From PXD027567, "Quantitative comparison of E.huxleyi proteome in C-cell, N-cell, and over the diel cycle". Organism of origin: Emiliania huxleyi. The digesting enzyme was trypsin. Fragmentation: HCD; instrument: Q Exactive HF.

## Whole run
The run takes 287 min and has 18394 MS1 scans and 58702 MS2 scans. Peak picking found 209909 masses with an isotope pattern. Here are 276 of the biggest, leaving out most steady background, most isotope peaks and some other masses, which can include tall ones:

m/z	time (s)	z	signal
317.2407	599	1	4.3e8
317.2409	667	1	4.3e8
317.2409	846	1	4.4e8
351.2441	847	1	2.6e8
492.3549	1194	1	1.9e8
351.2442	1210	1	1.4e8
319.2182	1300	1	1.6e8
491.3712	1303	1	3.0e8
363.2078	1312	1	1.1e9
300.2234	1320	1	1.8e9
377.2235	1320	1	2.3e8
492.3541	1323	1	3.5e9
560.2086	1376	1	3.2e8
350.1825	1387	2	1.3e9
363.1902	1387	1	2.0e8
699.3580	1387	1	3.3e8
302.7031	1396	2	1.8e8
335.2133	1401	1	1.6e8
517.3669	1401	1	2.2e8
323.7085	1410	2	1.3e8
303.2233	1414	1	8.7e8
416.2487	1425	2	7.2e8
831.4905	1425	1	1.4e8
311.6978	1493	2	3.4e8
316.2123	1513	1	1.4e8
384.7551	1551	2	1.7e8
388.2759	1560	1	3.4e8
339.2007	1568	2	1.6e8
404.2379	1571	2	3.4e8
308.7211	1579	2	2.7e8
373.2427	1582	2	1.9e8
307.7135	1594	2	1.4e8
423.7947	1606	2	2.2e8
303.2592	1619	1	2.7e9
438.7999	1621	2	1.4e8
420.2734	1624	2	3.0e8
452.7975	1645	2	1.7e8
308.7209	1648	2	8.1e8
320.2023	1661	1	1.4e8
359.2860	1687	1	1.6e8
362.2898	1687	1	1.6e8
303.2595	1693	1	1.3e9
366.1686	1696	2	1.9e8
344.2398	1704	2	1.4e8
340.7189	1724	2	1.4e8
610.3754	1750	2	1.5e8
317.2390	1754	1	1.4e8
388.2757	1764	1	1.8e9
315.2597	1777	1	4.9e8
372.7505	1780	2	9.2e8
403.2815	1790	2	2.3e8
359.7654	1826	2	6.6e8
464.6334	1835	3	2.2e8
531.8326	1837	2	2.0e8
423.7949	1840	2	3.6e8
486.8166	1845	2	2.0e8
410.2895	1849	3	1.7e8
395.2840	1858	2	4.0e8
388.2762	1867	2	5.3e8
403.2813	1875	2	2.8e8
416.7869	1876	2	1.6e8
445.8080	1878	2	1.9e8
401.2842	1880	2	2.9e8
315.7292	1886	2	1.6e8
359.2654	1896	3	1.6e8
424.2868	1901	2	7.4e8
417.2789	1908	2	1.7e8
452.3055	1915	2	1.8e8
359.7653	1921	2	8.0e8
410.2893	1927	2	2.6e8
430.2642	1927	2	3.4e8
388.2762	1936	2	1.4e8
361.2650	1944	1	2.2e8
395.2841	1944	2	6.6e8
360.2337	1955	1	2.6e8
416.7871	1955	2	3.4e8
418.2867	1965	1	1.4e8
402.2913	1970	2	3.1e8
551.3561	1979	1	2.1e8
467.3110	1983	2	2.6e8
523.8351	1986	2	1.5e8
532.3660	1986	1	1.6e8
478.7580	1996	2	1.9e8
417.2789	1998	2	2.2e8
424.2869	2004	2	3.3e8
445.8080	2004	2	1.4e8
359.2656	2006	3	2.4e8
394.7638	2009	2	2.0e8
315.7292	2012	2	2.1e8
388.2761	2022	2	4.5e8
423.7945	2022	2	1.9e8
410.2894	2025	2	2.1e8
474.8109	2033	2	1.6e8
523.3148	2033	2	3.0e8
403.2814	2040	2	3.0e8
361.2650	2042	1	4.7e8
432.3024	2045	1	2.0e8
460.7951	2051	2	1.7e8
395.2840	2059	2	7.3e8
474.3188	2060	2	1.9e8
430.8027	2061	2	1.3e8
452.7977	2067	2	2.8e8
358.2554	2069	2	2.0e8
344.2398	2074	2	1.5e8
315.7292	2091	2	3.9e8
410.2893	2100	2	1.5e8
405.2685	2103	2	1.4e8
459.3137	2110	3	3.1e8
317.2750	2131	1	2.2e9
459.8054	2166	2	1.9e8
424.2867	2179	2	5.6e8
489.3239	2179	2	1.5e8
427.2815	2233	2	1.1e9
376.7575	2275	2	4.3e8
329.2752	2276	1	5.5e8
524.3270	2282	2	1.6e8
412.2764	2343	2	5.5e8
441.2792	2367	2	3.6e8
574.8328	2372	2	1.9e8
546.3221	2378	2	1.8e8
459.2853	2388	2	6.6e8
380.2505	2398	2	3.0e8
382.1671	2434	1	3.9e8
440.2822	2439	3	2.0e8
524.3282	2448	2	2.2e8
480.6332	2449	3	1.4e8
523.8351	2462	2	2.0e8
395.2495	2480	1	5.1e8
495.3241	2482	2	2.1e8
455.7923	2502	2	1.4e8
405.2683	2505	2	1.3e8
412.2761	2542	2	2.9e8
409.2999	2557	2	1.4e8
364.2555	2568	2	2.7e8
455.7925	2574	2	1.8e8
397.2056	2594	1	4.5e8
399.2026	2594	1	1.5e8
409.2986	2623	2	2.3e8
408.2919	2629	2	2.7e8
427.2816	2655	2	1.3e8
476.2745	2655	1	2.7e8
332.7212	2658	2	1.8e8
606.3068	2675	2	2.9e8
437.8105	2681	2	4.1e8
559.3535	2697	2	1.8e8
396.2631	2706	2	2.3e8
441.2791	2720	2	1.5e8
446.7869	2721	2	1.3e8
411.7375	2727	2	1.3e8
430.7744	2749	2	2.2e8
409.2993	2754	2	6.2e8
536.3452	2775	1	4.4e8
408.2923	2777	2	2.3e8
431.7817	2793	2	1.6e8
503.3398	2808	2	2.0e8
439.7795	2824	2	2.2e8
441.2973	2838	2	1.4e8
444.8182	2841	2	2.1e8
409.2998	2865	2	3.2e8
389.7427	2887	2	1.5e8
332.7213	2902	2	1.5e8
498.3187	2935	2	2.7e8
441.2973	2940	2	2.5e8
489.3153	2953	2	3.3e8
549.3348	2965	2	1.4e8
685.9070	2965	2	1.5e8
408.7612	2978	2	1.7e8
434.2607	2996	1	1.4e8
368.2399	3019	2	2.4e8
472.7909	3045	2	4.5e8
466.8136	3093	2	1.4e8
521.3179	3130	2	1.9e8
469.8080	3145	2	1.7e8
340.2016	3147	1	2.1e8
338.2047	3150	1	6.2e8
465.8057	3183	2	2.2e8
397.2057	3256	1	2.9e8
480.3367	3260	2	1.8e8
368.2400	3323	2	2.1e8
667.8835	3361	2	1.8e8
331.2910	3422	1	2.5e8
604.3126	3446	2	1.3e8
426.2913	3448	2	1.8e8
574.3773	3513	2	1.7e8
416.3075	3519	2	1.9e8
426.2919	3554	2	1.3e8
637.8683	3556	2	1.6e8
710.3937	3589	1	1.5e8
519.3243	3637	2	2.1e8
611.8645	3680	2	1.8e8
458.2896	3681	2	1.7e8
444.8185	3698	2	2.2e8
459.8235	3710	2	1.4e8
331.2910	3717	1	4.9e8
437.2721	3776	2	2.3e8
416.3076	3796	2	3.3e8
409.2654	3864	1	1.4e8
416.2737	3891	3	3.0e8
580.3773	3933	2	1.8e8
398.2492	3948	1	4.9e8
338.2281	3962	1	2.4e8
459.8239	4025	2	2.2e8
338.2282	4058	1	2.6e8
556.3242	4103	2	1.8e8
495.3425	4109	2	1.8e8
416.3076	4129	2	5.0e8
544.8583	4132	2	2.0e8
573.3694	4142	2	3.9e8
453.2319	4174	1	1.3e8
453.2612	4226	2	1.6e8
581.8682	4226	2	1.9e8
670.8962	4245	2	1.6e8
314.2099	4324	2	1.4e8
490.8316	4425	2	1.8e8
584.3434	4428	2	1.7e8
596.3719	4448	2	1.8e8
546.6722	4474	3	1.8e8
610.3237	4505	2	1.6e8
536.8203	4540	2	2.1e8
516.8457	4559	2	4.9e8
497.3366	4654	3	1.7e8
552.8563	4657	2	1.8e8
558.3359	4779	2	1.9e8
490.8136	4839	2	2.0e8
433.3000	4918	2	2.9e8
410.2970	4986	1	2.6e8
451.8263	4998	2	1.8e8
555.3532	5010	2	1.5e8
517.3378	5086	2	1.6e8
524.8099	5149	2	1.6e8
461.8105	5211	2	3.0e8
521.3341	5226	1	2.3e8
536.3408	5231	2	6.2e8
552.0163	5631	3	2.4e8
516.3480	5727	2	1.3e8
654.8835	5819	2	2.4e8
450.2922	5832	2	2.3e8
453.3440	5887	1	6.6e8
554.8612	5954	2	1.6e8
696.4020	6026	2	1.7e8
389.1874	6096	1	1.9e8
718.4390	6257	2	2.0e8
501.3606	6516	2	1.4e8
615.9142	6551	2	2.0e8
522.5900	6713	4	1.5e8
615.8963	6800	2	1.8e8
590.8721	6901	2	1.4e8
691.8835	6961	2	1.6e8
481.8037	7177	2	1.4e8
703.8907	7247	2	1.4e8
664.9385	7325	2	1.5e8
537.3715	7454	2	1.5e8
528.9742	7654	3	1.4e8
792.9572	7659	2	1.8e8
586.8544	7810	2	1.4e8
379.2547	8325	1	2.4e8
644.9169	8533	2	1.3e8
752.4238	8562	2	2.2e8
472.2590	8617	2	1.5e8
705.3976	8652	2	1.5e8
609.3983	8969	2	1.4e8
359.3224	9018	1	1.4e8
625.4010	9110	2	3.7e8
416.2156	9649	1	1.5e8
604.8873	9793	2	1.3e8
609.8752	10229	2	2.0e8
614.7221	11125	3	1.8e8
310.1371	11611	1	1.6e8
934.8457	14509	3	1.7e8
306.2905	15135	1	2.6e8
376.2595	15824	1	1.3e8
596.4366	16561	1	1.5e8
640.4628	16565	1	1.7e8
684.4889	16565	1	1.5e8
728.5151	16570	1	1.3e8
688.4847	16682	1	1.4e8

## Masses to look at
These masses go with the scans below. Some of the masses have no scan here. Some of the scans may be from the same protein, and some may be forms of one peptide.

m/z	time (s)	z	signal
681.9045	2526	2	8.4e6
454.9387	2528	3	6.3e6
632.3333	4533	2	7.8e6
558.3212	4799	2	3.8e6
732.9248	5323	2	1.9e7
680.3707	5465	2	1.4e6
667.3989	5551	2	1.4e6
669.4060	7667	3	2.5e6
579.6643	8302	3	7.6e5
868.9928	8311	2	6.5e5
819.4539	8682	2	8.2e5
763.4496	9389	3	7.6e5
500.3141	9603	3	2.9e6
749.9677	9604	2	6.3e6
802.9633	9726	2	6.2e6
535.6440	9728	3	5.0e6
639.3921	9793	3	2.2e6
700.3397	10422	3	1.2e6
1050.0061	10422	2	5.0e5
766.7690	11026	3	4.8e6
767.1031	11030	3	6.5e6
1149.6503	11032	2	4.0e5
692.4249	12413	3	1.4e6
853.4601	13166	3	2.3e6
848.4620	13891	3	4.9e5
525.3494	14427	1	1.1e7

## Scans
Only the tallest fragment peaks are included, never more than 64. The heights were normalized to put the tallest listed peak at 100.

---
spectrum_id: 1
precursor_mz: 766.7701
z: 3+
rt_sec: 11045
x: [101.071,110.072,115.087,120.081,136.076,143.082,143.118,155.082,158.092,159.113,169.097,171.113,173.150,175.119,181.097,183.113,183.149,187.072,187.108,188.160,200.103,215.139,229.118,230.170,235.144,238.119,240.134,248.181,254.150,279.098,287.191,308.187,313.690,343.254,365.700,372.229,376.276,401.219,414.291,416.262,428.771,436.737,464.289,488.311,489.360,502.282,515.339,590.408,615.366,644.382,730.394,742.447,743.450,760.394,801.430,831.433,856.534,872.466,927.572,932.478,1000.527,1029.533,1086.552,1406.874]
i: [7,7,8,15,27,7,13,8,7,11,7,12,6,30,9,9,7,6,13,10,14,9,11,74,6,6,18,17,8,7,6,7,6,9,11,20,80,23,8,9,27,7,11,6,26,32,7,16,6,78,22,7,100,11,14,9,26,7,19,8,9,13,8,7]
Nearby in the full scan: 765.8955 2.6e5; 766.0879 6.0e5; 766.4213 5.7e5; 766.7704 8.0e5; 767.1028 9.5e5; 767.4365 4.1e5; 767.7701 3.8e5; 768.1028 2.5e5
Fragment annotation:
* 101.071 = immonium Q
* 158.092 = y1-NH3
* 175.119 = y1
* 230.170 = cleaved tag
* 254.150 = int(VGP)
* 343.254 = b1
* 414.291 = b2
* 416.262 = y3
* 515.339 = b3
* 644.382 = b4
* 743.450 = b5
* 760.394 = y6
* 831.433 = y7
* 856.534 = b6
* 927.572 = b7
* 932.478 = y8
* 1029.533 = y9
* 1086.552 = y10
Proposed peptide: [TMT6plex]-IATEVIAVSVGPTASQEQLR 0.99

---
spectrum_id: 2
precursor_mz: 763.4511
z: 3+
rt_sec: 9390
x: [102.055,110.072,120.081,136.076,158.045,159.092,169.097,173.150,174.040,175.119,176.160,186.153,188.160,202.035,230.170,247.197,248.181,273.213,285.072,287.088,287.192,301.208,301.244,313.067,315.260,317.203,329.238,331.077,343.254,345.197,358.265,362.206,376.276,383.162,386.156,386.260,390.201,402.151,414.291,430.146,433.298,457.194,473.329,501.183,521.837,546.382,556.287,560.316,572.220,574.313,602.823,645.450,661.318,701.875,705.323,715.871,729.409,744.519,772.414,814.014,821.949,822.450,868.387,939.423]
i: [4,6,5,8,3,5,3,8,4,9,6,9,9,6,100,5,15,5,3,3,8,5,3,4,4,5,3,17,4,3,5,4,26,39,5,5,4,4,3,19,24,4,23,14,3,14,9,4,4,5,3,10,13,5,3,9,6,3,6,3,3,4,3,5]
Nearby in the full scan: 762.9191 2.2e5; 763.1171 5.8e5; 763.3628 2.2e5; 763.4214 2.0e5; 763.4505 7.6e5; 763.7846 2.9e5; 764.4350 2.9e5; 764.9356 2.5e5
Fragment annotation:
* 102.055 = immonium E
* 230.170 = cleaved tag
* 287.192 = b1
* 358.265 = a2
* 376.276 = y1
* 386.260 = b2
* 433.298 = y2
* 546.382 = y3
* 574.313 = b6^2
* 602.823 = b7^2
* 645.450 = y4
* 661.318 = b4
* 715.871 = b9^2
* 744.519 = y5
* 772.414 = b10^2
* 814.014 = y11^2
* 821.949 = b11^2
* 822.450 = b11^2 iso1
Proposed peptide: [TMT6plex]-GVC[Carbamidomethyl]DK[TMT6plex]EGPELVVLGK[TMT6plex] with an M+1 precursor 0.99

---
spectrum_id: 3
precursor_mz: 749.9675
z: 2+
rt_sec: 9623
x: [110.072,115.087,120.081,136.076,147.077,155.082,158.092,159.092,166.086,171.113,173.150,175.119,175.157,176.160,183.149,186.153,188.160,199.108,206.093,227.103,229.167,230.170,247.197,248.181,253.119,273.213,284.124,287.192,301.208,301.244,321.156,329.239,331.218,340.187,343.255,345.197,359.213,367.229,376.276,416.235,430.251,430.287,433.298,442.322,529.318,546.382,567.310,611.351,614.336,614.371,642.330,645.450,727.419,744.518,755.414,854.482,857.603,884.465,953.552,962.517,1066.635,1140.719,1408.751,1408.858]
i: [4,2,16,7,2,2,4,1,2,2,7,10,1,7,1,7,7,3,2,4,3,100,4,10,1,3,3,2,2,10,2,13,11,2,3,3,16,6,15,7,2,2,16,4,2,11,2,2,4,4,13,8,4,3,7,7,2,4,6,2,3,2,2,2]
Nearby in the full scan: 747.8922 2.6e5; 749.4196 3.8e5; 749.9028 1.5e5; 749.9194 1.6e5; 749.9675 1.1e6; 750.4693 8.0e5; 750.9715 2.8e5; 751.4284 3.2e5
Fragment annotation:
* 230.170 = cleaved tag
* 284.124 = int(GPE)
* 331.218 = a1
* 340.187 = int(PEL)
* 359.213 = b1
* 376.276 = y1
* 416.235 = b2
* 433.298 = y2
* 546.382 = y3
* 614.336 = a4
* 642.330 = b4
* 645.450 = y4
* 727.419 = a5
* 744.518 = y5
* 755.414 = b5
* 854.482 = b6
* 857.603 = y6
* 953.552 = b7
* 1066.635 = b8
* 1140.719 = y9
Proposed peptide: [TMT6plex]-EGPELVVLGK[TMT6plex] 0.99

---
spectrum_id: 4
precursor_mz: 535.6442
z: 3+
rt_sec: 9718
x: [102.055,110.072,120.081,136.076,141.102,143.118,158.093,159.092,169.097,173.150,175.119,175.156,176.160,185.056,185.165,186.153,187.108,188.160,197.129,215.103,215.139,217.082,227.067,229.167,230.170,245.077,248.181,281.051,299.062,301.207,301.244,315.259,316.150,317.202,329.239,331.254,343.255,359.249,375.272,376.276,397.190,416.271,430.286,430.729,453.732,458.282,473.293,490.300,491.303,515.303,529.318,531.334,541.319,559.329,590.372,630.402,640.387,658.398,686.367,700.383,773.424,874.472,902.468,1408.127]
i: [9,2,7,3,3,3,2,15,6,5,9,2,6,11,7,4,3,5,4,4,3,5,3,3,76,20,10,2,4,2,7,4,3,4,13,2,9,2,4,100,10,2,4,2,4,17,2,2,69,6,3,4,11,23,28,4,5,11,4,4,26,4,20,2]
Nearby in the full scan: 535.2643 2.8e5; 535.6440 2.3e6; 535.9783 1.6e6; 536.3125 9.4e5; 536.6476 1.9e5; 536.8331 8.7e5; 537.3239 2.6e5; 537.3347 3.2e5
Fragment annotation:
* 102.055 = immonium E
* 187.108 = int(VD-CO)
* 215.103 = int(VD)
* 217.082 = int(DE-CO)
* 227.067 = int(DE-H2O)
* 230.170 = cleaved tag
* 245.077 = int(DE)
* 301.244 = a1
* 316.150 = int(TVD)
* 329.239 = b1
* 359.249 = y1-NH3
* 376.276 = y1
* 430.286 = a2
* 458.282 = b2
* 473.293 = y2-H2O
* 491.303 = y2
* 531.334 = a3
* 541.319 = b3-H2O
* 559.329 = b3
* 590.372 = y3
* 630.402 = a4
* 640.387 = b4-H2O
* 658.398 = b4
* 773.424 = b5
* 874.472 = a6
* 902.468 = b6
Proposed peptide: [TMT6plex]-VETVDELVDK[TMT6plex] 0.99

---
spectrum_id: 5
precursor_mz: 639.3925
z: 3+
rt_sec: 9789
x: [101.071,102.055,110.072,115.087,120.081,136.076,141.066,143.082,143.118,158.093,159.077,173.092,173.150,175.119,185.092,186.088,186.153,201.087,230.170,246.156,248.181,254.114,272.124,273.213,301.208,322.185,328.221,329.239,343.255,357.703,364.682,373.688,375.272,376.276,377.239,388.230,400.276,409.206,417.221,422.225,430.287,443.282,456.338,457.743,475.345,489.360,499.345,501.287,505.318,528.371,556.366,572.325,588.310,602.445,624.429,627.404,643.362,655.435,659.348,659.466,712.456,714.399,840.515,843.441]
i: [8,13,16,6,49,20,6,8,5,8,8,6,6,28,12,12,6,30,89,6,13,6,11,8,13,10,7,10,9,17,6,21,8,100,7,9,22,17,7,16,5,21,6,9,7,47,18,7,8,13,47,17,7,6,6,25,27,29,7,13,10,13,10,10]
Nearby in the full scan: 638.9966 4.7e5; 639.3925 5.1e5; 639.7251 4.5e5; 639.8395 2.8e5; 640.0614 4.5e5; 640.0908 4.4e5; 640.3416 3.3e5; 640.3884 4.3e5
Fragment annotation:
* 101.071 = immonium Q
* 186.088 = int(GAG)
* 230.170 = cleaved tag
* 329.239 = b1
* 376.276 = y1
* 443.282 = b2
* 489.360 = y2
* 528.371 = a3
* 556.366 = b3
* 602.445 = y3
* 655.435 = b4
* 659.466 = y4
* 712.456 = b5
* 840.515 = b6
Proposed peptide: [TMT6plex]-VNLVGQSTTGAGLIK[TMT6plex] 0.99

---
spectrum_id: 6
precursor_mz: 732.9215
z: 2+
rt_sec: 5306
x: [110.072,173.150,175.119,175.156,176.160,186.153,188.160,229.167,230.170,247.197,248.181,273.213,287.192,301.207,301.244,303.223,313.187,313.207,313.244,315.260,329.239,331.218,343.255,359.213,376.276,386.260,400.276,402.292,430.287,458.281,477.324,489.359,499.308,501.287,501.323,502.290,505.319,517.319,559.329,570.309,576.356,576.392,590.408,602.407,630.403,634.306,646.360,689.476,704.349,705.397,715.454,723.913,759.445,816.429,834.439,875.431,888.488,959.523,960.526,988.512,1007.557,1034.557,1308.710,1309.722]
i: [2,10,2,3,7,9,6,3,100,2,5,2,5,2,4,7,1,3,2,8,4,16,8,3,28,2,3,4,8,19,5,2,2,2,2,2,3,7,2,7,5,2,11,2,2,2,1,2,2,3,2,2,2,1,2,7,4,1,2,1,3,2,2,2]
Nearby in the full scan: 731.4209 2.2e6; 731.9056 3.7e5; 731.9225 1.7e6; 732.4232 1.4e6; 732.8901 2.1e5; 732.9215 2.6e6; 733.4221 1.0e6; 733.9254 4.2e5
Fragment annotation:
* 230.170 = cleaved tag
* 315.260 = a1
* 343.255 = b1
* 376.276 = y1
* 430.287 = a2
* 458.281 = b2
* 477.324 = y2
* 559.329 = b3
* 590.408 = y3
* 646.360 = b4
* 723.913 = parent-H2O^2
* 875.431 = b6
* 960.526 = a7
* 988.512 = b7
* 1007.557 = y7
Proposed peptide: [TMT6plex]-IDTSNDLTK[TMT6plex] 0.95
Probable co-eluting peptide: [TMT6plex]-TVSLEEAEK[TMT6plex] (2+), giving y2 505.319, b3 517.319, y3 576.356, b4 630.403, y4 705.397, b5 759.445, y5 834.439, b6 888.488, b7 959.523, y7 1034.557

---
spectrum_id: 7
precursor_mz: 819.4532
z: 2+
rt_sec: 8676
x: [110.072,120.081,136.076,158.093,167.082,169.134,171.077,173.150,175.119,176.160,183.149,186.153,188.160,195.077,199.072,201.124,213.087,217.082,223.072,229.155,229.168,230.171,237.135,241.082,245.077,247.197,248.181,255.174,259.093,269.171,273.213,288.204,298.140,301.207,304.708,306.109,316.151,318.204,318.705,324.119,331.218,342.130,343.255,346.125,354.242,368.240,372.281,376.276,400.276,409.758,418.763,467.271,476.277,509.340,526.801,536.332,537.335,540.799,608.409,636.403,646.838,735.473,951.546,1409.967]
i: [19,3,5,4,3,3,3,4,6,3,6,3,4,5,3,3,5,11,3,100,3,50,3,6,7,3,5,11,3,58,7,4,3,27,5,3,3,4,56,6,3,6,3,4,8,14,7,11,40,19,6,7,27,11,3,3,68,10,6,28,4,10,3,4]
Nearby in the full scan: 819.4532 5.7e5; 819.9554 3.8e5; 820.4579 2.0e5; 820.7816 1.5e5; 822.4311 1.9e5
Fragment annotation:
* 110.072 = immonium H
* 199.072 = int(TD-H2O)
* 201.124 = int(VT)
* 217.082 = int(TD)
* 229.155 = y2
* 230.171 = cleaved tag
* 237.135 = int(VH)
* 241.082 = int(EE-H2O)
* 245.077 = int(DE)
* 259.093 = int(EE)
* 273.213 = a1
* 298.140 = int(VTD-H2O)
* 301.207 = b1
* 316.151 = int(VTD)
* 346.125 = int(TDE)
* 372.281 = a2
* 400.276 = b2
* 409.758 = b6-H2O^2
* 418.763 = b6^2
* 467.271 = b7-H2O^2
* 476.277 = b7^2
* 509.340 = a3
* 537.335 = b3
* 540.799 = b8^2
* 608.409 = a4
* 636.403 = b4
* 646.838 = b10-H2O^2
* 735.473 = b5
* 951.546 = b7
Proposed peptide: [TMT6plex]-AVHVVTDEETVPL 0.99

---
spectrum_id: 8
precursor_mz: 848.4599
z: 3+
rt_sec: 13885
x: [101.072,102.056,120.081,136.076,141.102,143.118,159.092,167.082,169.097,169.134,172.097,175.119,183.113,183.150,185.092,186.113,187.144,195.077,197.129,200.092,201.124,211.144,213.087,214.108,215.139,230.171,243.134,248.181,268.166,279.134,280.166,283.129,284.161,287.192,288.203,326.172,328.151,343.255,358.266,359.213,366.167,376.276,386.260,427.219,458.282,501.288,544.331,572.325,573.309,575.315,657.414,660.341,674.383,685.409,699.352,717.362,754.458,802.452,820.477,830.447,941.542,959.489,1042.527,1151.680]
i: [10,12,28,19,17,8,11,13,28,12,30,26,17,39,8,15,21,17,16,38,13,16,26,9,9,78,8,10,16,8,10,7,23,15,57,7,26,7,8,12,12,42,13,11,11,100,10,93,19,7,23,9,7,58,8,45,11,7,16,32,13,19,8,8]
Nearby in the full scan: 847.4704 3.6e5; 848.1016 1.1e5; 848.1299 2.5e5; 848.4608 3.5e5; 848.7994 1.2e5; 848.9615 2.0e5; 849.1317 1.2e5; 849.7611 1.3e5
Fragment annotation:
* 102.056 = immonium E
* 175.119 = y1
* 230.171 = cleaved tag
* 268.166 = int(PAV)
* 288.203 = y2
* 359.213 = b1
* 458.282 = b2
* 573.309 = b3
* 575.315 = y5
* 660.341 = b4
* 674.383 = y6
* 699.352 = b5-H2O
* 717.362 = b5
* 802.452 = a6
* 830.447 = b6
* 941.542 = y9
* 959.489 = b7
* 1042.527 = b8-H2O
* 1151.680 = y11
Proposed peptide: [TMT6plex]-EVDSGLETLSMPLPAVVTADLR with an M+1 precursor 0.99

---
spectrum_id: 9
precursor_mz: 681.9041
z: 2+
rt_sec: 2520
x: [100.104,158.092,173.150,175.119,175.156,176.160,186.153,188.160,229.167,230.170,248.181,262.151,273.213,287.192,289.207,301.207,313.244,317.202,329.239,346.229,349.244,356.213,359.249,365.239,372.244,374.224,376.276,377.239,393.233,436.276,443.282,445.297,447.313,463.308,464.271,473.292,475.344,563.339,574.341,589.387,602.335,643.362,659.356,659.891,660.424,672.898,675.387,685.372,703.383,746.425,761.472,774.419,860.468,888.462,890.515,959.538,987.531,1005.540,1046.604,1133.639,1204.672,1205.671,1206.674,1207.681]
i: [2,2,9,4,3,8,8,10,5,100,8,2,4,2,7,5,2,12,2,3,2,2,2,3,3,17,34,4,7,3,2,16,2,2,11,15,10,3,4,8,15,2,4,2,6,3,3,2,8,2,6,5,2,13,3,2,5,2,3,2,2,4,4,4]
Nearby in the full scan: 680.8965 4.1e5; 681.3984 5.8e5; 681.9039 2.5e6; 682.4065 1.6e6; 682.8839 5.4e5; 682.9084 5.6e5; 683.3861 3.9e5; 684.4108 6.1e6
Fragment annotation:
* 230.170 = cleaved tag
* 289.207 = a1
* 317.202 = b1
* 346.229 = a2
* 356.213 = b2-H2O
* 359.249 = y1-NH3
* 374.224 = b2
* 376.276 = y1
* 445.297 = a3
* 473.292 = b3
* 475.344 = y2
* 574.341 = a4
* 589.387 = y3
* 602.335 = b4
* 660.424 = y4
* 672.898 = parent-H2O^2
* 675.387 = a5
* 685.372 = b5-H2O
* 703.383 = b5
* 746.425 = a6
* 761.472 = y5
* 774.419 = b6
* 860.468 = a7
* 888.462 = b7
* 890.515 = y6
* 959.538 = a8
* 987.531 = b8
* 1046.604 = y8
Proposed peptide: [TMT6plex]-SGVETANVK[TMT6plex] 0.99

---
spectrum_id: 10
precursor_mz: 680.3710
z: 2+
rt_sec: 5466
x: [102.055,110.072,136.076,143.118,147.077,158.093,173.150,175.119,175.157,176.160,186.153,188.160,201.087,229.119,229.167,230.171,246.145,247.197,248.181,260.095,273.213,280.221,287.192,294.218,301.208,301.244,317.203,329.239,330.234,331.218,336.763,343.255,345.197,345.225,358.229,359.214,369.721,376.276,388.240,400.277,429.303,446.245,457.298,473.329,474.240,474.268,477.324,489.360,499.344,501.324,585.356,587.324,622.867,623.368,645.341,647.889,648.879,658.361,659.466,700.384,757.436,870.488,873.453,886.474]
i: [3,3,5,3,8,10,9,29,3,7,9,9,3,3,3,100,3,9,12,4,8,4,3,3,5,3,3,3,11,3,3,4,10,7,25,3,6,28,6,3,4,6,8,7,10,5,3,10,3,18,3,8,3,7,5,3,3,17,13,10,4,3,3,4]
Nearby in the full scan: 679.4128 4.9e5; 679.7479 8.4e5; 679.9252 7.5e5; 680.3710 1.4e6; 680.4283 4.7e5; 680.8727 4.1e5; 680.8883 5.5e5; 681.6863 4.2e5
Fragment annotation:
* 102.055 = immonium E
* 158.093 = y1-NH3
* 175.119 = y1
* 230.171 = cleaved tag
* 317.203 = a1
* 345.197 = b1
* 345.225 = y3
* 446.245 = a2
* 474.240 = b2
* 474.268 = y4
* 587.324 = b3
* 658.361 = b4
* 757.436 = b5
* 886.474 = b6
Proposed peptide: [TMT6plex]-DEIAVEEAVR 0.99

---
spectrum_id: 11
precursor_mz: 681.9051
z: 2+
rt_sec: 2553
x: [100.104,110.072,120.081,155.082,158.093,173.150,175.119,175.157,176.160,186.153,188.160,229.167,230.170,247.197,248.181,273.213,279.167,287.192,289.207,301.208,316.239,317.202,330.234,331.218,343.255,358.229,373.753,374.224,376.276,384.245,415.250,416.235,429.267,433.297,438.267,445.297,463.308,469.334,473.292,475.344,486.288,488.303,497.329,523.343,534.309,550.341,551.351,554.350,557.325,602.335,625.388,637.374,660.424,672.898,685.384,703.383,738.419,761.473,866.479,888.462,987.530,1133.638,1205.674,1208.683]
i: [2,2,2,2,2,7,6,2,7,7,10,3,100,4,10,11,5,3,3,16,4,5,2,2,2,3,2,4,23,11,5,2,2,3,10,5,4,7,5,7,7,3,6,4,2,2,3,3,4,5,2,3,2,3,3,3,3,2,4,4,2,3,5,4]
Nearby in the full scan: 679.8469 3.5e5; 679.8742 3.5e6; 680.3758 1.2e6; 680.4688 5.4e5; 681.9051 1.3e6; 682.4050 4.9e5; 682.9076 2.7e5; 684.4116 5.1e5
Same precursor as scan 9. Shared peaks include scan 9's b4, b5, b7, b8, y1, y2, y4 and y5.
Fragment annotation:
* 230.170 = cleaved tag
* 289.207 = a1
* 317.202 = b1
* 374.224 = b2
* 376.276 = y1
* 445.297 = a3
* 473.292 = b3
* 475.344 = y2
* 486.288 = y7-H2O^2
* 602.335 = b4
* 660.424 = y4
* 672.898 = parent-H2O^2
* 703.383 = b5
* 761.473 = y5
* 888.462 = b7
* 987.530 = b8
Proposed peptide: [TMT6plex]-SGVETANVK[TMT6plex] 0.99

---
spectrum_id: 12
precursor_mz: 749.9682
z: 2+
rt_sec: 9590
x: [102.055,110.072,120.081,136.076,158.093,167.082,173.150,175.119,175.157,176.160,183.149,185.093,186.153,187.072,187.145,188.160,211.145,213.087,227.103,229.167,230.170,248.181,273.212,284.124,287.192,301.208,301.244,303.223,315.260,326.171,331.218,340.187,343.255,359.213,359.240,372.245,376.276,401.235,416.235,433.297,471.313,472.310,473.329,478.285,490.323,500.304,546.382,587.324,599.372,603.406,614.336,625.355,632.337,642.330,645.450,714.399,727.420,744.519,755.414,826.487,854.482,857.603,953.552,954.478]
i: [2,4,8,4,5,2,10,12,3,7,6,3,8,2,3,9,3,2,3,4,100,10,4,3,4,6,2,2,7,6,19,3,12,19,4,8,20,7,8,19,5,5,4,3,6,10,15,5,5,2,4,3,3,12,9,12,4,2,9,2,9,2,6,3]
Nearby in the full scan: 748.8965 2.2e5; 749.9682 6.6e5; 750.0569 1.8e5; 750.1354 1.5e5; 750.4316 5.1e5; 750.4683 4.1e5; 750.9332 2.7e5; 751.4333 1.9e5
The same precursor as scan 3. Recurring here: scan 3's b6, b7, y1, y2, y3, y4, y5 and y6.
Fragment annotation:
* 102.055 = immonium E
* 230.170 = cleaved tag
* 284.124 = int(GPE)
* 331.218 = a1
* 340.187 = int(PEL)
* 359.213 = b1
* 376.276 = y1
* 416.235 = b2
* 433.297 = y2
* 546.382 = y3
* 614.336 = a4
* 642.330 = b4
* 645.450 = y4
* 727.420 = a5
* 744.519 = y5
* 755.414 = b5
* 826.487 = a6
* 854.482 = b6
* 857.603 = y6
* 953.552 = b7
Proposed peptide: [TMT6plex]-EGPELVVLGK[TMT6plex] 0.99

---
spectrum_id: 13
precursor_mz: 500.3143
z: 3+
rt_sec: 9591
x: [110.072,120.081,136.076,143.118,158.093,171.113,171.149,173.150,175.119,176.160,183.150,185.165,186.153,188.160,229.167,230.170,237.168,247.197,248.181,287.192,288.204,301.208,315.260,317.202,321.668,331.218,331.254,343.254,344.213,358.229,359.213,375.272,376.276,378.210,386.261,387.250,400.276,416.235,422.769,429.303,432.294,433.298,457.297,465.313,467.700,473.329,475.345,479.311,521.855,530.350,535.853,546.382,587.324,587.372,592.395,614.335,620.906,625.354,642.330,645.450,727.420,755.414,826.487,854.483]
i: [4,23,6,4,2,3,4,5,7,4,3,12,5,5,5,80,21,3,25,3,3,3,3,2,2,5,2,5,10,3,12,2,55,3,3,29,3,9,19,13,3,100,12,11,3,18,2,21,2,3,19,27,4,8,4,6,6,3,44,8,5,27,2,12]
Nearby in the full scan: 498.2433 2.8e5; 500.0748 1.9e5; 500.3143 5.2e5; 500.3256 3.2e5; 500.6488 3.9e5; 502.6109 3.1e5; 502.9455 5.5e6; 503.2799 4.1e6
The same neutral mass as scan 3, at another charge. The peaks in common include scan 3's b2, b4, b5, b6, y1, y2, y3 and y4.
Fragment annotation:
* 143.118 = int(LG-CO)
* 171.113 = int(LG)
* 230.170 = cleaved tag
* 331.218 = a1
* 359.213 = b1
* 376.276 = y1
* 416.235 = b2
* 429.303 = y6^2
* 433.298 = y2
* 546.382 = y3
* 614.335 = a4
* 642.330 = b4
* 645.450 = y4
* 727.420 = a5
* 755.414 = b5
* 826.487 = a6
* 854.483 = b6
Proposed peptide: [TMT6plex]-EGPELVVLGK[TMT6plex] 0.99

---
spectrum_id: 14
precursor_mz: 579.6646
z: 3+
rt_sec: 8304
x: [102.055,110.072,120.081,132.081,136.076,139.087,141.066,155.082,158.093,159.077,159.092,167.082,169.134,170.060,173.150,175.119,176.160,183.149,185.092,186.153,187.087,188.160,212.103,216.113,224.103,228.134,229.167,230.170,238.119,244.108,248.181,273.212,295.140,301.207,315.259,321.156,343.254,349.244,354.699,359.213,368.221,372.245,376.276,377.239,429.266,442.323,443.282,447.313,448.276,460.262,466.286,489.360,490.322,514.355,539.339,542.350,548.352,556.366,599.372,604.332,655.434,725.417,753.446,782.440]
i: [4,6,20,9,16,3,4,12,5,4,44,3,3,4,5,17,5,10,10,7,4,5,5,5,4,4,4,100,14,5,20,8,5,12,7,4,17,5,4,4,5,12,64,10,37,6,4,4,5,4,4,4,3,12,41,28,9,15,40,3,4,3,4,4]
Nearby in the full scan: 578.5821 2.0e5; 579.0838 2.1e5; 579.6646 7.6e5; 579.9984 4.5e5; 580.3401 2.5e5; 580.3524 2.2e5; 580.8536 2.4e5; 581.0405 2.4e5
Fragment annotation:
* 136.076 = immonium Y
* 141.066 = int(GT-H2O)
* 155.082 = int(GP)
* 159.077 = int(GT)
* 159.092 = immonium W
* 212.103 = int(GPG)
* 216.113 = int(GW-CO)
* 228.134 = int(GIG)
* 230.170 = cleaved tag
* 244.108 = int(GW)
* 273.212 = a1
* 301.207 = b1
* 354.699 = y3-NH3^2
* 372.245 = b2
* 376.276 = y1
* 429.266 = b3
* 514.355 = a4
* 539.339 = y2
* 542.350 = b4
* 599.372 = b5
* 725.417 = y3
* 753.446 = b7
* 782.440 = y4
Proposed peptide: [TMT6plex]-AAGIGPGTTGWYK[TMT6plex] 0.99

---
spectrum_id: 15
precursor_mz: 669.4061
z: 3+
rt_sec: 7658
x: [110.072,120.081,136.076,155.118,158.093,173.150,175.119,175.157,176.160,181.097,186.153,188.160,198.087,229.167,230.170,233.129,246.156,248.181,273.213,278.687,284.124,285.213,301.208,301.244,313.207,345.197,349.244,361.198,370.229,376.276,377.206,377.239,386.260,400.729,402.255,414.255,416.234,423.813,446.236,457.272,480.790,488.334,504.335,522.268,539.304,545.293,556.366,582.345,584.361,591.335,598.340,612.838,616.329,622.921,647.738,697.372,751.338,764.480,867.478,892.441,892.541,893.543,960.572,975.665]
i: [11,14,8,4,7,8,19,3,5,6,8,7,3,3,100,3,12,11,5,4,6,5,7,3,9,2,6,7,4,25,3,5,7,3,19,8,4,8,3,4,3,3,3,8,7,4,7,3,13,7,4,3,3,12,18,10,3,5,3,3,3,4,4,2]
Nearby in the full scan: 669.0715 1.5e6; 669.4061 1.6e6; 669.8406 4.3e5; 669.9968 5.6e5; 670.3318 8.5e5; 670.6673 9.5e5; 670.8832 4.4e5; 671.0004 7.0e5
Fragment annotation:
* 230.170 = cleaved tag
* 376.276 = y1
* 377.206 = b1
* 414.255 = b2-CH4SO
* 423.813 = y3^2
* 488.334 = y4^2
* 582.345 = b4-CH4SO
* 622.921 = y7^2
* 647.738 = parent-CH4SO^3
* 697.372 = b5-CH4SO
* 764.480 = y10^2
* 867.478 = b7-CH4SO
* 975.665 = y4
Proposed peptide: [TMT6plex]-M[Oxidation]TPADLGVEIK[TMT6plex]K[TMT6plex] with an M+1 precursor 0.65; else other 0.35

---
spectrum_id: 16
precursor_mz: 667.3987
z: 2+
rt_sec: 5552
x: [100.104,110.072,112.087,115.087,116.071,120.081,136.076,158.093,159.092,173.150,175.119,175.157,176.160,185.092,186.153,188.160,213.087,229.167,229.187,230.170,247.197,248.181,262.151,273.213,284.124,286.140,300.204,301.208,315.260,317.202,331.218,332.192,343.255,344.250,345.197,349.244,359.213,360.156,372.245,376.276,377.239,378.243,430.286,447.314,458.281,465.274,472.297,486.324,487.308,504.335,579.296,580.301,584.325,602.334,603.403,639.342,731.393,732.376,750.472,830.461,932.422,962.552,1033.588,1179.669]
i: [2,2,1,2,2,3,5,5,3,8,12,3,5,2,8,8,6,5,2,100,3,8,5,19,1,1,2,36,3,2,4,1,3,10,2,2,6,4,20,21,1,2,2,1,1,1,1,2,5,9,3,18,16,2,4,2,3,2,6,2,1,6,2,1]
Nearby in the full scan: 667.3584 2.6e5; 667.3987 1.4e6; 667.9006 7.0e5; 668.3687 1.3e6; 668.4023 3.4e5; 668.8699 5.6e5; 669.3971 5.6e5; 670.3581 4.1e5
Fragment annotation:
* 120.081 = immonium F
* 230.170 = cleaved tag
* 273.213 = a1
* 284.124 = int(APD)
* 301.208 = b1
* 344.250 = a2
* 360.156 = int(PDF)
* 372.245 = b2
* 376.276 = y1
* 486.324 = y2-H2O
* 487.308 = y2-NH3
* 504.335 = y2
* 584.325 = b4
* 603.403 = y3
* 731.393 = b5
* 750.472 = y4
* 830.461 = b6
* 962.552 = y6
* 1033.588 = y7
Proposed peptide: [TMT6plex]-AAPDFVQK[TMT6plex] 0.99

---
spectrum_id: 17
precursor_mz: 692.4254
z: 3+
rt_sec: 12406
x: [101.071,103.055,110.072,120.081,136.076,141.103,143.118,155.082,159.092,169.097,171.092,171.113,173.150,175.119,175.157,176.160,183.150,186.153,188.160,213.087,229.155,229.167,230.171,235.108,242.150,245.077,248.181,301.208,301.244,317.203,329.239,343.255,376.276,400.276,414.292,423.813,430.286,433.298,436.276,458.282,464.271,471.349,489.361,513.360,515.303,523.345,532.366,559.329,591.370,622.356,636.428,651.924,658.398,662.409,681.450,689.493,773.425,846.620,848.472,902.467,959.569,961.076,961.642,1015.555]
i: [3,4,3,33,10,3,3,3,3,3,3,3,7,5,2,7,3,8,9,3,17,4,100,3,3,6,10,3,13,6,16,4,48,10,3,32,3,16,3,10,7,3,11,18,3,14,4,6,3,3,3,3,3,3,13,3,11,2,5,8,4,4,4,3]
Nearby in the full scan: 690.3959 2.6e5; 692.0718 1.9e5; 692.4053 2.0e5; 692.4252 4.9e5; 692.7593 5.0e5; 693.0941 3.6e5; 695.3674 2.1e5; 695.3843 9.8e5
Against scan 4, the neutral mass is about 470.34 Da heavier. Recurring here: that scan's b1, b2, b3, b4, b5, b6 and y1. Moved by the same mass: that scan's y2 to 961.642 (y4 here).
Fragment annotation:
* 230.171 = cleaved tag
* 301.244 = a1
* 329.239 = b1
* 376.276 = y1
* 423.813 = y3^2
* 430.286 = a2
* 458.282 = b2
* 471.349 = y2-H2O
* 489.361 = y2
* 559.329 = b3
* 651.924 = y7^2
* 658.398 = b4
* 773.425 = b5
* 846.620 = y3
* 902.467 = b6
* 961.642 = y4
* 1015.555 = b7
Proposed peptide: [TMT6plex]-VETVDELVDK[TMT6plex]LK[TMT6plex] 0.99

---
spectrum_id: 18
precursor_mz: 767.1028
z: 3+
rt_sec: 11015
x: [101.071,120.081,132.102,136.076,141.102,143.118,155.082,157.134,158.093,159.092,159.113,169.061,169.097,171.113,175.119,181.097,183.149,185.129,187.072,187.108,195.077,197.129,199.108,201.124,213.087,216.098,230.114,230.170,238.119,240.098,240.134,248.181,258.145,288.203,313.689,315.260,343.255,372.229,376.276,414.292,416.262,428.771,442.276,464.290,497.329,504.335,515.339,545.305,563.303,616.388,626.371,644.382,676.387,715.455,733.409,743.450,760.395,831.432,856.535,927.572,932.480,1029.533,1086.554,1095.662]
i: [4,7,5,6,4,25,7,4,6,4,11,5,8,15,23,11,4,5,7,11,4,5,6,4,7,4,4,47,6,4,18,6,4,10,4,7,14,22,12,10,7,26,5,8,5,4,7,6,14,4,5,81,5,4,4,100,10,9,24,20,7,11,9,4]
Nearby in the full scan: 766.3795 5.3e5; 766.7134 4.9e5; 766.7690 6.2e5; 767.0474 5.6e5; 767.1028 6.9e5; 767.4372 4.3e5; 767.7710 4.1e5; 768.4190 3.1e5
Fragment annotation:
* 101.071 = immonium Q
* 143.118 = int(AV-CO)
* 155.082 = int(GP)
* 157.134 = int(IA-CO)
* 158.093 = y1-NH3
* 159.113 = int(VS-CO)
* 169.097 = int(VS-H2O)
* 171.113 = int(AV)
* 175.119 = y1
* 181.097 = int(PT-H2O)
* 185.129 = int(IA)
* 187.108 = int(VS)
* 199.108 = int(PT)
* 216.098 = int(SQ)
* 230.170 = cleaved tag
* 240.134 = int(AVS-H2O)
* 258.145 = int(AVS)
* 288.203 = y2
* 315.260 = a1
* 343.255 = b1
* 414.292 = b2
* 416.262 = y3
* 497.329 = b3-H2O
* 515.339 = b3
* 545.305 = y4
* 616.388 = a4
* 626.371 = b4-H2O
* 644.382 = b4
* 715.455 = a5
* 743.450 = b5
* 760.395 = y6
* 831.432 = y7
* 856.535 = b6
* 927.572 = b7
* 932.480 = y8
* 1029.533 = y9
* 1086.554 = y10
* 1095.662 = b9-H2O
Proposed peptide: [TMT6plex]-IATEVIAVSVGPTASQEQLR with an M+1 precursor 0.99

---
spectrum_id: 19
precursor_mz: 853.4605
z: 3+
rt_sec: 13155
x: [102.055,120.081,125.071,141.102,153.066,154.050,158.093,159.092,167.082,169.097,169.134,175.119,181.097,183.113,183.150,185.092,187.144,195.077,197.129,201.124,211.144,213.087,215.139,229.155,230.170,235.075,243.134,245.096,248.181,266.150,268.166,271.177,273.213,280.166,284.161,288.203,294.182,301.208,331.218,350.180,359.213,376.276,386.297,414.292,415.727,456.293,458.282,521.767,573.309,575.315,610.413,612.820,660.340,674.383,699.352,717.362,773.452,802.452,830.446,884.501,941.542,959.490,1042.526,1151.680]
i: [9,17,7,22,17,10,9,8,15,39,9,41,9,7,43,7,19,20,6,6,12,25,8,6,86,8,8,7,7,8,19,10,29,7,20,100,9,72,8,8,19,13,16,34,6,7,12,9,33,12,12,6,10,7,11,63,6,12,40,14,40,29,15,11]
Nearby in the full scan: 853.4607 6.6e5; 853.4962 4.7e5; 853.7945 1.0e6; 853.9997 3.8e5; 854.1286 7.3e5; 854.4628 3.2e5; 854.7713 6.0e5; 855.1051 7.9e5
Fragment annotation:
* 102.055 = immonium E
* 158.093 = y1-NH3
* 175.119 = y1
* 230.170 = cleaved tag
* 268.166 = int(PAV)
* 271.177 = y2-NH3
* 288.203 = y2
* 331.218 = a1
* 359.213 = b1
* 458.282 = b2
* 573.309 = b3
* 575.315 = y5
* 660.340 = b4
* 674.383 = y6
* 699.352 = b5-H2O
* 717.362 = b5
* 773.452 = y7
* 802.452 = a6
* 830.446 = b6
* 941.542 = y9
* 959.490 = b7
* 1042.526 = b8-H2O
* 1151.680 = y11
Proposed peptide: [TMT6plex]-EVDSGLETLSM[Oxidation]PLPAVVTADLR 0.99

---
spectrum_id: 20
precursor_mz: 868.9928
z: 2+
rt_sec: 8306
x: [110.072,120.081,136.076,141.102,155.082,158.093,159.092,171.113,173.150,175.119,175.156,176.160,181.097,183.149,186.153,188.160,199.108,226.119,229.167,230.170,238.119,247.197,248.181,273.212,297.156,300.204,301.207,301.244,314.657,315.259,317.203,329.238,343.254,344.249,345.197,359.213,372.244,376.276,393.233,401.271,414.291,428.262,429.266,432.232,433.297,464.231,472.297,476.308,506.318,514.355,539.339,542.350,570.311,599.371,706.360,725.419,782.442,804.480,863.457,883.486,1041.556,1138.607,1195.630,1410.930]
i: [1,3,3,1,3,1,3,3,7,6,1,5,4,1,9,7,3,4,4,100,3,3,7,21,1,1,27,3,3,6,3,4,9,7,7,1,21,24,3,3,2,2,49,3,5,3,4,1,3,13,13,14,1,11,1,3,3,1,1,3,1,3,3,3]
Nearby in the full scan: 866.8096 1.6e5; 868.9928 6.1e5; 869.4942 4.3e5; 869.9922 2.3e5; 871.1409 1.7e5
Same neutral mass as scan 14, in a different charge state and at about the same time. The peaks in common include that scan's b2, b3, b4, b5, y1, y2, y3 and y4.
Fragment annotation:
* 136.076 = immonium Y
* 155.082 = int(GP)
* 159.092 = immonium W
* 171.113 = int(GI)
* 230.170 = cleaved tag
* 273.212 = a1
* 301.207 = b1
* 344.249 = a2
* 372.244 = b2
* 376.276 = y1
* 401.271 = a3
* 429.266 = b3
* 514.355 = a4
* 539.339 = y2
* 542.350 = b4
* 599.371 = b5
* 725.419 = y3
* 782.442 = y4
* 883.486 = y5
* 1041.556 = y7
* 1138.607 = y8
* 1195.630 = y9
Proposed peptide: [TMT6plex]-AAGIGPGTTGWYK[TMT6plex] 0.99

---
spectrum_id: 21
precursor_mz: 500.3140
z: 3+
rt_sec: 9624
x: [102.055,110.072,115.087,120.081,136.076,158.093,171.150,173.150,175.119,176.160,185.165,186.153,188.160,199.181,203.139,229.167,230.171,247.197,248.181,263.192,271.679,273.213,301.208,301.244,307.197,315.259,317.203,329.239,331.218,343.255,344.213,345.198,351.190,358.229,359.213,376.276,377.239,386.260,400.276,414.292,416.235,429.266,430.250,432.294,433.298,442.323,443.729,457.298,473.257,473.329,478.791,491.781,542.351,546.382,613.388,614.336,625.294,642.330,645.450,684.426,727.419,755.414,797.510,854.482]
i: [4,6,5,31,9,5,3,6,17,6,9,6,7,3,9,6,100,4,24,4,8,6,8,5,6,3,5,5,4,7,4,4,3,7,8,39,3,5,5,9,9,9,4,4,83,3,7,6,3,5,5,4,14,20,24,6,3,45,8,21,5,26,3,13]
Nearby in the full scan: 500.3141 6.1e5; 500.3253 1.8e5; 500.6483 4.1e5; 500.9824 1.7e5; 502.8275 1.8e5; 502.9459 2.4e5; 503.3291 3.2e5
The same neutral mass as scan 3, at another charge and at about the same time. The peaks in common include that scan's b2, b4, b5, b6, y1, y2, y3 and y4.
Fragment annotation:
* 102.055 = immonium E
* 230.171 = cleaved tag
* 331.218 = a1
* 359.213 = b1
* 376.276 = y1
* 416.235 = b2
* 433.298 = y2
* 542.351 = y8^2
* 546.382 = y3
* 614.336 = a4
* 642.330 = b4
* 645.450 = y4
* 727.419 = a5
* 755.414 = b5
* 854.482 = b6
Proposed peptide: [TMT6plex]-EGPELVVLGK[TMT6plex] 0.99

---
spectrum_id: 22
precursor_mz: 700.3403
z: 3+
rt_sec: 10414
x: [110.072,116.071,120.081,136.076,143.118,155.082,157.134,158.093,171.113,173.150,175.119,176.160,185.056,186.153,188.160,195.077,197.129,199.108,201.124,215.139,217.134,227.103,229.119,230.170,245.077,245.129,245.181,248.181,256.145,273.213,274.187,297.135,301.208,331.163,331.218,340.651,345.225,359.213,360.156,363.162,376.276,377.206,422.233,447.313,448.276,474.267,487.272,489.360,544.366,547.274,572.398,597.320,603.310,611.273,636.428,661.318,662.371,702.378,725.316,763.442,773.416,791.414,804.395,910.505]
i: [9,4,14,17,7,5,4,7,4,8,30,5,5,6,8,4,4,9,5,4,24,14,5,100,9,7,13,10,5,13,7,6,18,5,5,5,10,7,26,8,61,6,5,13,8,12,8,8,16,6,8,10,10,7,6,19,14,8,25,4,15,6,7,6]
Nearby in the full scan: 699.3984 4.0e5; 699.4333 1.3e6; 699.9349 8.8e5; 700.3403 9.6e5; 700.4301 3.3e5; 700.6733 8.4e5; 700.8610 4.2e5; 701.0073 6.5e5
Against scan 10, the neutral mass is about 739.27 Da heavier. Shared peaks include scan 10's y1, y3 and y4.
Fragment annotation:
* 120.081 = immonium F
* 158.093 = y1-NH3
* 175.119 = y1
* 230.170 = cleaved tag
* 274.187 = y2
* 345.225 = y3
* 360.156 = int(PFD)
* 377.206 = b1
* 474.267 = y4
* 547.274 = b3-CH4SO
* 603.310 = y5
* 611.273 = b3
* 661.318 = b4-CH4SO
* 702.378 = y6
* 725.316 = b4
* 773.416 = y7
Proposed peptide: [TMT6plex]-M[Oxidation]SM[Oxidation]NPFDEIAVEEAVR 0.99

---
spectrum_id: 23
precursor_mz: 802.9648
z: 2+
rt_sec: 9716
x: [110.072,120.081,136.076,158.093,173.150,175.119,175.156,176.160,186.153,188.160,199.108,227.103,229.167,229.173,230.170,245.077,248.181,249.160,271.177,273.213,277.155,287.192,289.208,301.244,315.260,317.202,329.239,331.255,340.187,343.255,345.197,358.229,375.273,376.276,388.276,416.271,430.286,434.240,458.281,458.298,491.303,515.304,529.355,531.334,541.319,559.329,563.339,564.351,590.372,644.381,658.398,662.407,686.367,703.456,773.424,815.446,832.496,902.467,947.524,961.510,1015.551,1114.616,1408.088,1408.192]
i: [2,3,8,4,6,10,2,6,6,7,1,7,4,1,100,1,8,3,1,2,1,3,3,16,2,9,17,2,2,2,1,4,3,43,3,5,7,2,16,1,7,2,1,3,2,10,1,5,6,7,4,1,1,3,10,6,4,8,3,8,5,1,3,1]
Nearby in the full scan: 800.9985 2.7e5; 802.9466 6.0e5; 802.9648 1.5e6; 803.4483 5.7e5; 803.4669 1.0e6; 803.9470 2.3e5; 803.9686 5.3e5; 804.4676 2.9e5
Same neutral mass as scan 4, at another charge and at about the same time. Shared peaks include that scan's b2, b3, b4, b5, b6, y1, y2 and y3.
Fragment annotation:
* 230.170 = cleaved tag
* 301.244 = a1
* 329.239 = b1
* 376.276 = y1
* 430.286 = a2
* 458.281 = b2
* 491.303 = y2
* 531.334 = a3
* 541.319 = b3-H2O
* 559.329 = b3
* 590.372 = y3
* 658.398 = b4
* 703.456 = y4
* 773.424 = b5
* 832.496 = y5
* 902.467 = b6
* 947.524 = y6
* 1015.551 = b7
* 1114.616 = b8
Proposed peptide: [TMT6plex]-VETVDELVDK[TMT6plex] 0.99
Probable co-eluting peptide: [TMT6plex]-SVLDGNPELYIR (2+), giving y1 175.119, b2 416.271, b3 529.355, y4 564.351, b4 644.381, b6 815.446, y8 961.510

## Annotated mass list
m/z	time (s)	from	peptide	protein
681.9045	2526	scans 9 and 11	[TMT6plex]-SGVETANVK[TMT6plex]	Electron transfer flavoprotein alpha/beta-subunit N-terminal domain-containing protein (A0A7S3W3V7)
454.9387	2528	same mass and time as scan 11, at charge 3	[TMT6plex]-SGVETANVK[TMT6plex]	Electron transfer flavoprotein alpha/beta-subunit N-terminal domain-containing protein (A0A7S3W3V7)
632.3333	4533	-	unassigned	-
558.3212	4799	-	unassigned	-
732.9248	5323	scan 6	[TMT6plex]-IDTSNDLTK[TMT6plex]	Uncharacterized protein (R1BYH7)
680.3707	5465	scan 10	[TMT6plex]-DEIAVEEAVR	Electron transfer flavoprotein alpha/beta-subunit N-terminal domain-containing protein (A0A7S3W3V7)
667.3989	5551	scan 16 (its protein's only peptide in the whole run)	[TMT6plex]-AAPDFVQK[TMT6plex]	Uncharacterized protein (R1BX49) (rests on one peptide)
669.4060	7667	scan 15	[TMT6plex]-M[Oxidation]TPADLGVEIK[TMT6plex]K[TMT6plex] with an M+1 precursor (uncertain)	Electron transfer flavoprotein alpha/beta-subunit N-terminal domain-containing protein (A0A7S3W3V7), if the peptide is right
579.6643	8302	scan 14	[TMT6plex]-AAGIGPGTTGWYK[TMT6plex]	Uncharacterized protein (R1BYH7)
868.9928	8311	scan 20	[TMT6plex]-AAGIGPGTTGWYK[TMT6plex]	Uncharacterized protein (R1BYH7)
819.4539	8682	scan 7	[TMT6plex]-AVHVVTDEETVPL	Electron transfer flavoprotein alpha/beta-subunit N-terminal domain-containing protein (A0A7S3W3V7)
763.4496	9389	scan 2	[TMT6plex]-GVC[Carbamidomethyl]DK[TMT6plex]EGPELVVLGK[TMT6plex] with an M+1 precursor	Electron transfer flavoprotein alpha/beta-subunit N-terminal domain-containing protein (A0A7S3W3V7)
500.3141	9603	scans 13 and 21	[TMT6plex]-EGPELVVLGK[TMT6plex]	Electron transfer flavoprotein alpha/beta-subunit N-terminal domain-containing protein (A0A7S3W3V7)
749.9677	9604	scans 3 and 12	[TMT6plex]-EGPELVVLGK[TMT6plex]	Electron transfer flavoprotein alpha/beta-subunit N-terminal domain-containing protein (A0A7S3W3V7)
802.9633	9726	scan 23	[TMT6plex]-VETVDELVDK[TMT6plex]	Electron transfer flavoprotein alpha/beta-subunit N-terminal domain-containing protein (A0A7S3W3V7)
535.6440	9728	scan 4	[TMT6plex]-VETVDELVDK[TMT6plex]	Electron transfer flavoprotein alpha/beta-subunit N-terminal domain-containing protein (A0A7S3W3V7)
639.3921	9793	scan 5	[TMT6plex]-VNLVGQSTTGAGLIK[TMT6plex]	Uncharacterized protein (R1BYH7)
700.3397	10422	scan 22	[TMT6plex]-M[Oxidation]SM[Oxidation]NPFDEIAVEEAVR	Electron transfer flavoprotein alpha/beta-subunit N-terminal domain-containing protein (A0A7S3W3V7)
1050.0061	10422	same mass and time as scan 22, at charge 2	[TMT6plex]-M[Oxidation]SM[Oxidation]NPFDEIAVEEAVR	Electron transfer flavoprotein alpha/beta-subunit N-terminal domain-containing protein (A0A7S3W3V7)
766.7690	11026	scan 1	[TMT6plex]-IATEVIAVSVGPTASQEQLR	Electron transfer flavoprotein alpha/beta-subunit N-terminal domain-containing protein (A0A7S3W3V7)
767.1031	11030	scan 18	[TMT6plex]-IATEVIAVSVGPTASQEQLR with an M+1 precursor	Electron transfer flavoprotein alpha/beta-subunit N-terminal domain-containing protein (A0A7S3W3V7)
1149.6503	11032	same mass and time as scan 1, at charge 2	[TMT6plex]-IATEVIAVSVGPTASQEQLR	Electron transfer flavoprotein alpha/beta-subunit N-terminal domain-containing protein (A0A7S3W3V7)
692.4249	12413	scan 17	[TMT6plex]-VETVDELVDK[TMT6plex]LK[TMT6plex]	Electron transfer flavoprotein alpha/beta-subunit N-terminal domain-containing protein (A0A7S3W3V7)
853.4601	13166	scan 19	[TMT6plex]-EVDSGLETLSM[Oxidation]PLPAVVTADLR	Electron transfer flavoprotein alpha/beta-subunit N-terminal domain-containing protein (A0A7S3W3V7)
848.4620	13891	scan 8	[TMT6plex]-EVDSGLETLSMPLPAVVTADLR with an M+1 precursor	Electron transfer flavoprotein alpha/beta-subunit N-terminal domain-containing protein (A0A7S3W3V7)
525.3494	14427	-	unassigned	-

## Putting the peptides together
- Scans 1, 2, 3, 4, 7, 8, 9, 10, 11, 12, 13, 17, 18, 19, 21, 22 and 23: 10 peptides of Electron transfer flavoprotein alpha/beta-subunit N-terminal domain-containing protein (EHUX00137_LOCUS6474, A0A7S3W3V7). These scans cover residues 53-77, 83-102, 112-124, 132-146, 187-208 and 261-272 of its 278 residues. Scan 15 may belong here too.
- Scans 5, 6, 14 and 20: 3 peptides of Uncharacterized protein (EMIHUDRAFT_451695, R1BYH7). These scans cover residues 189-201, 324-338 and 395-403 of its 766 residues.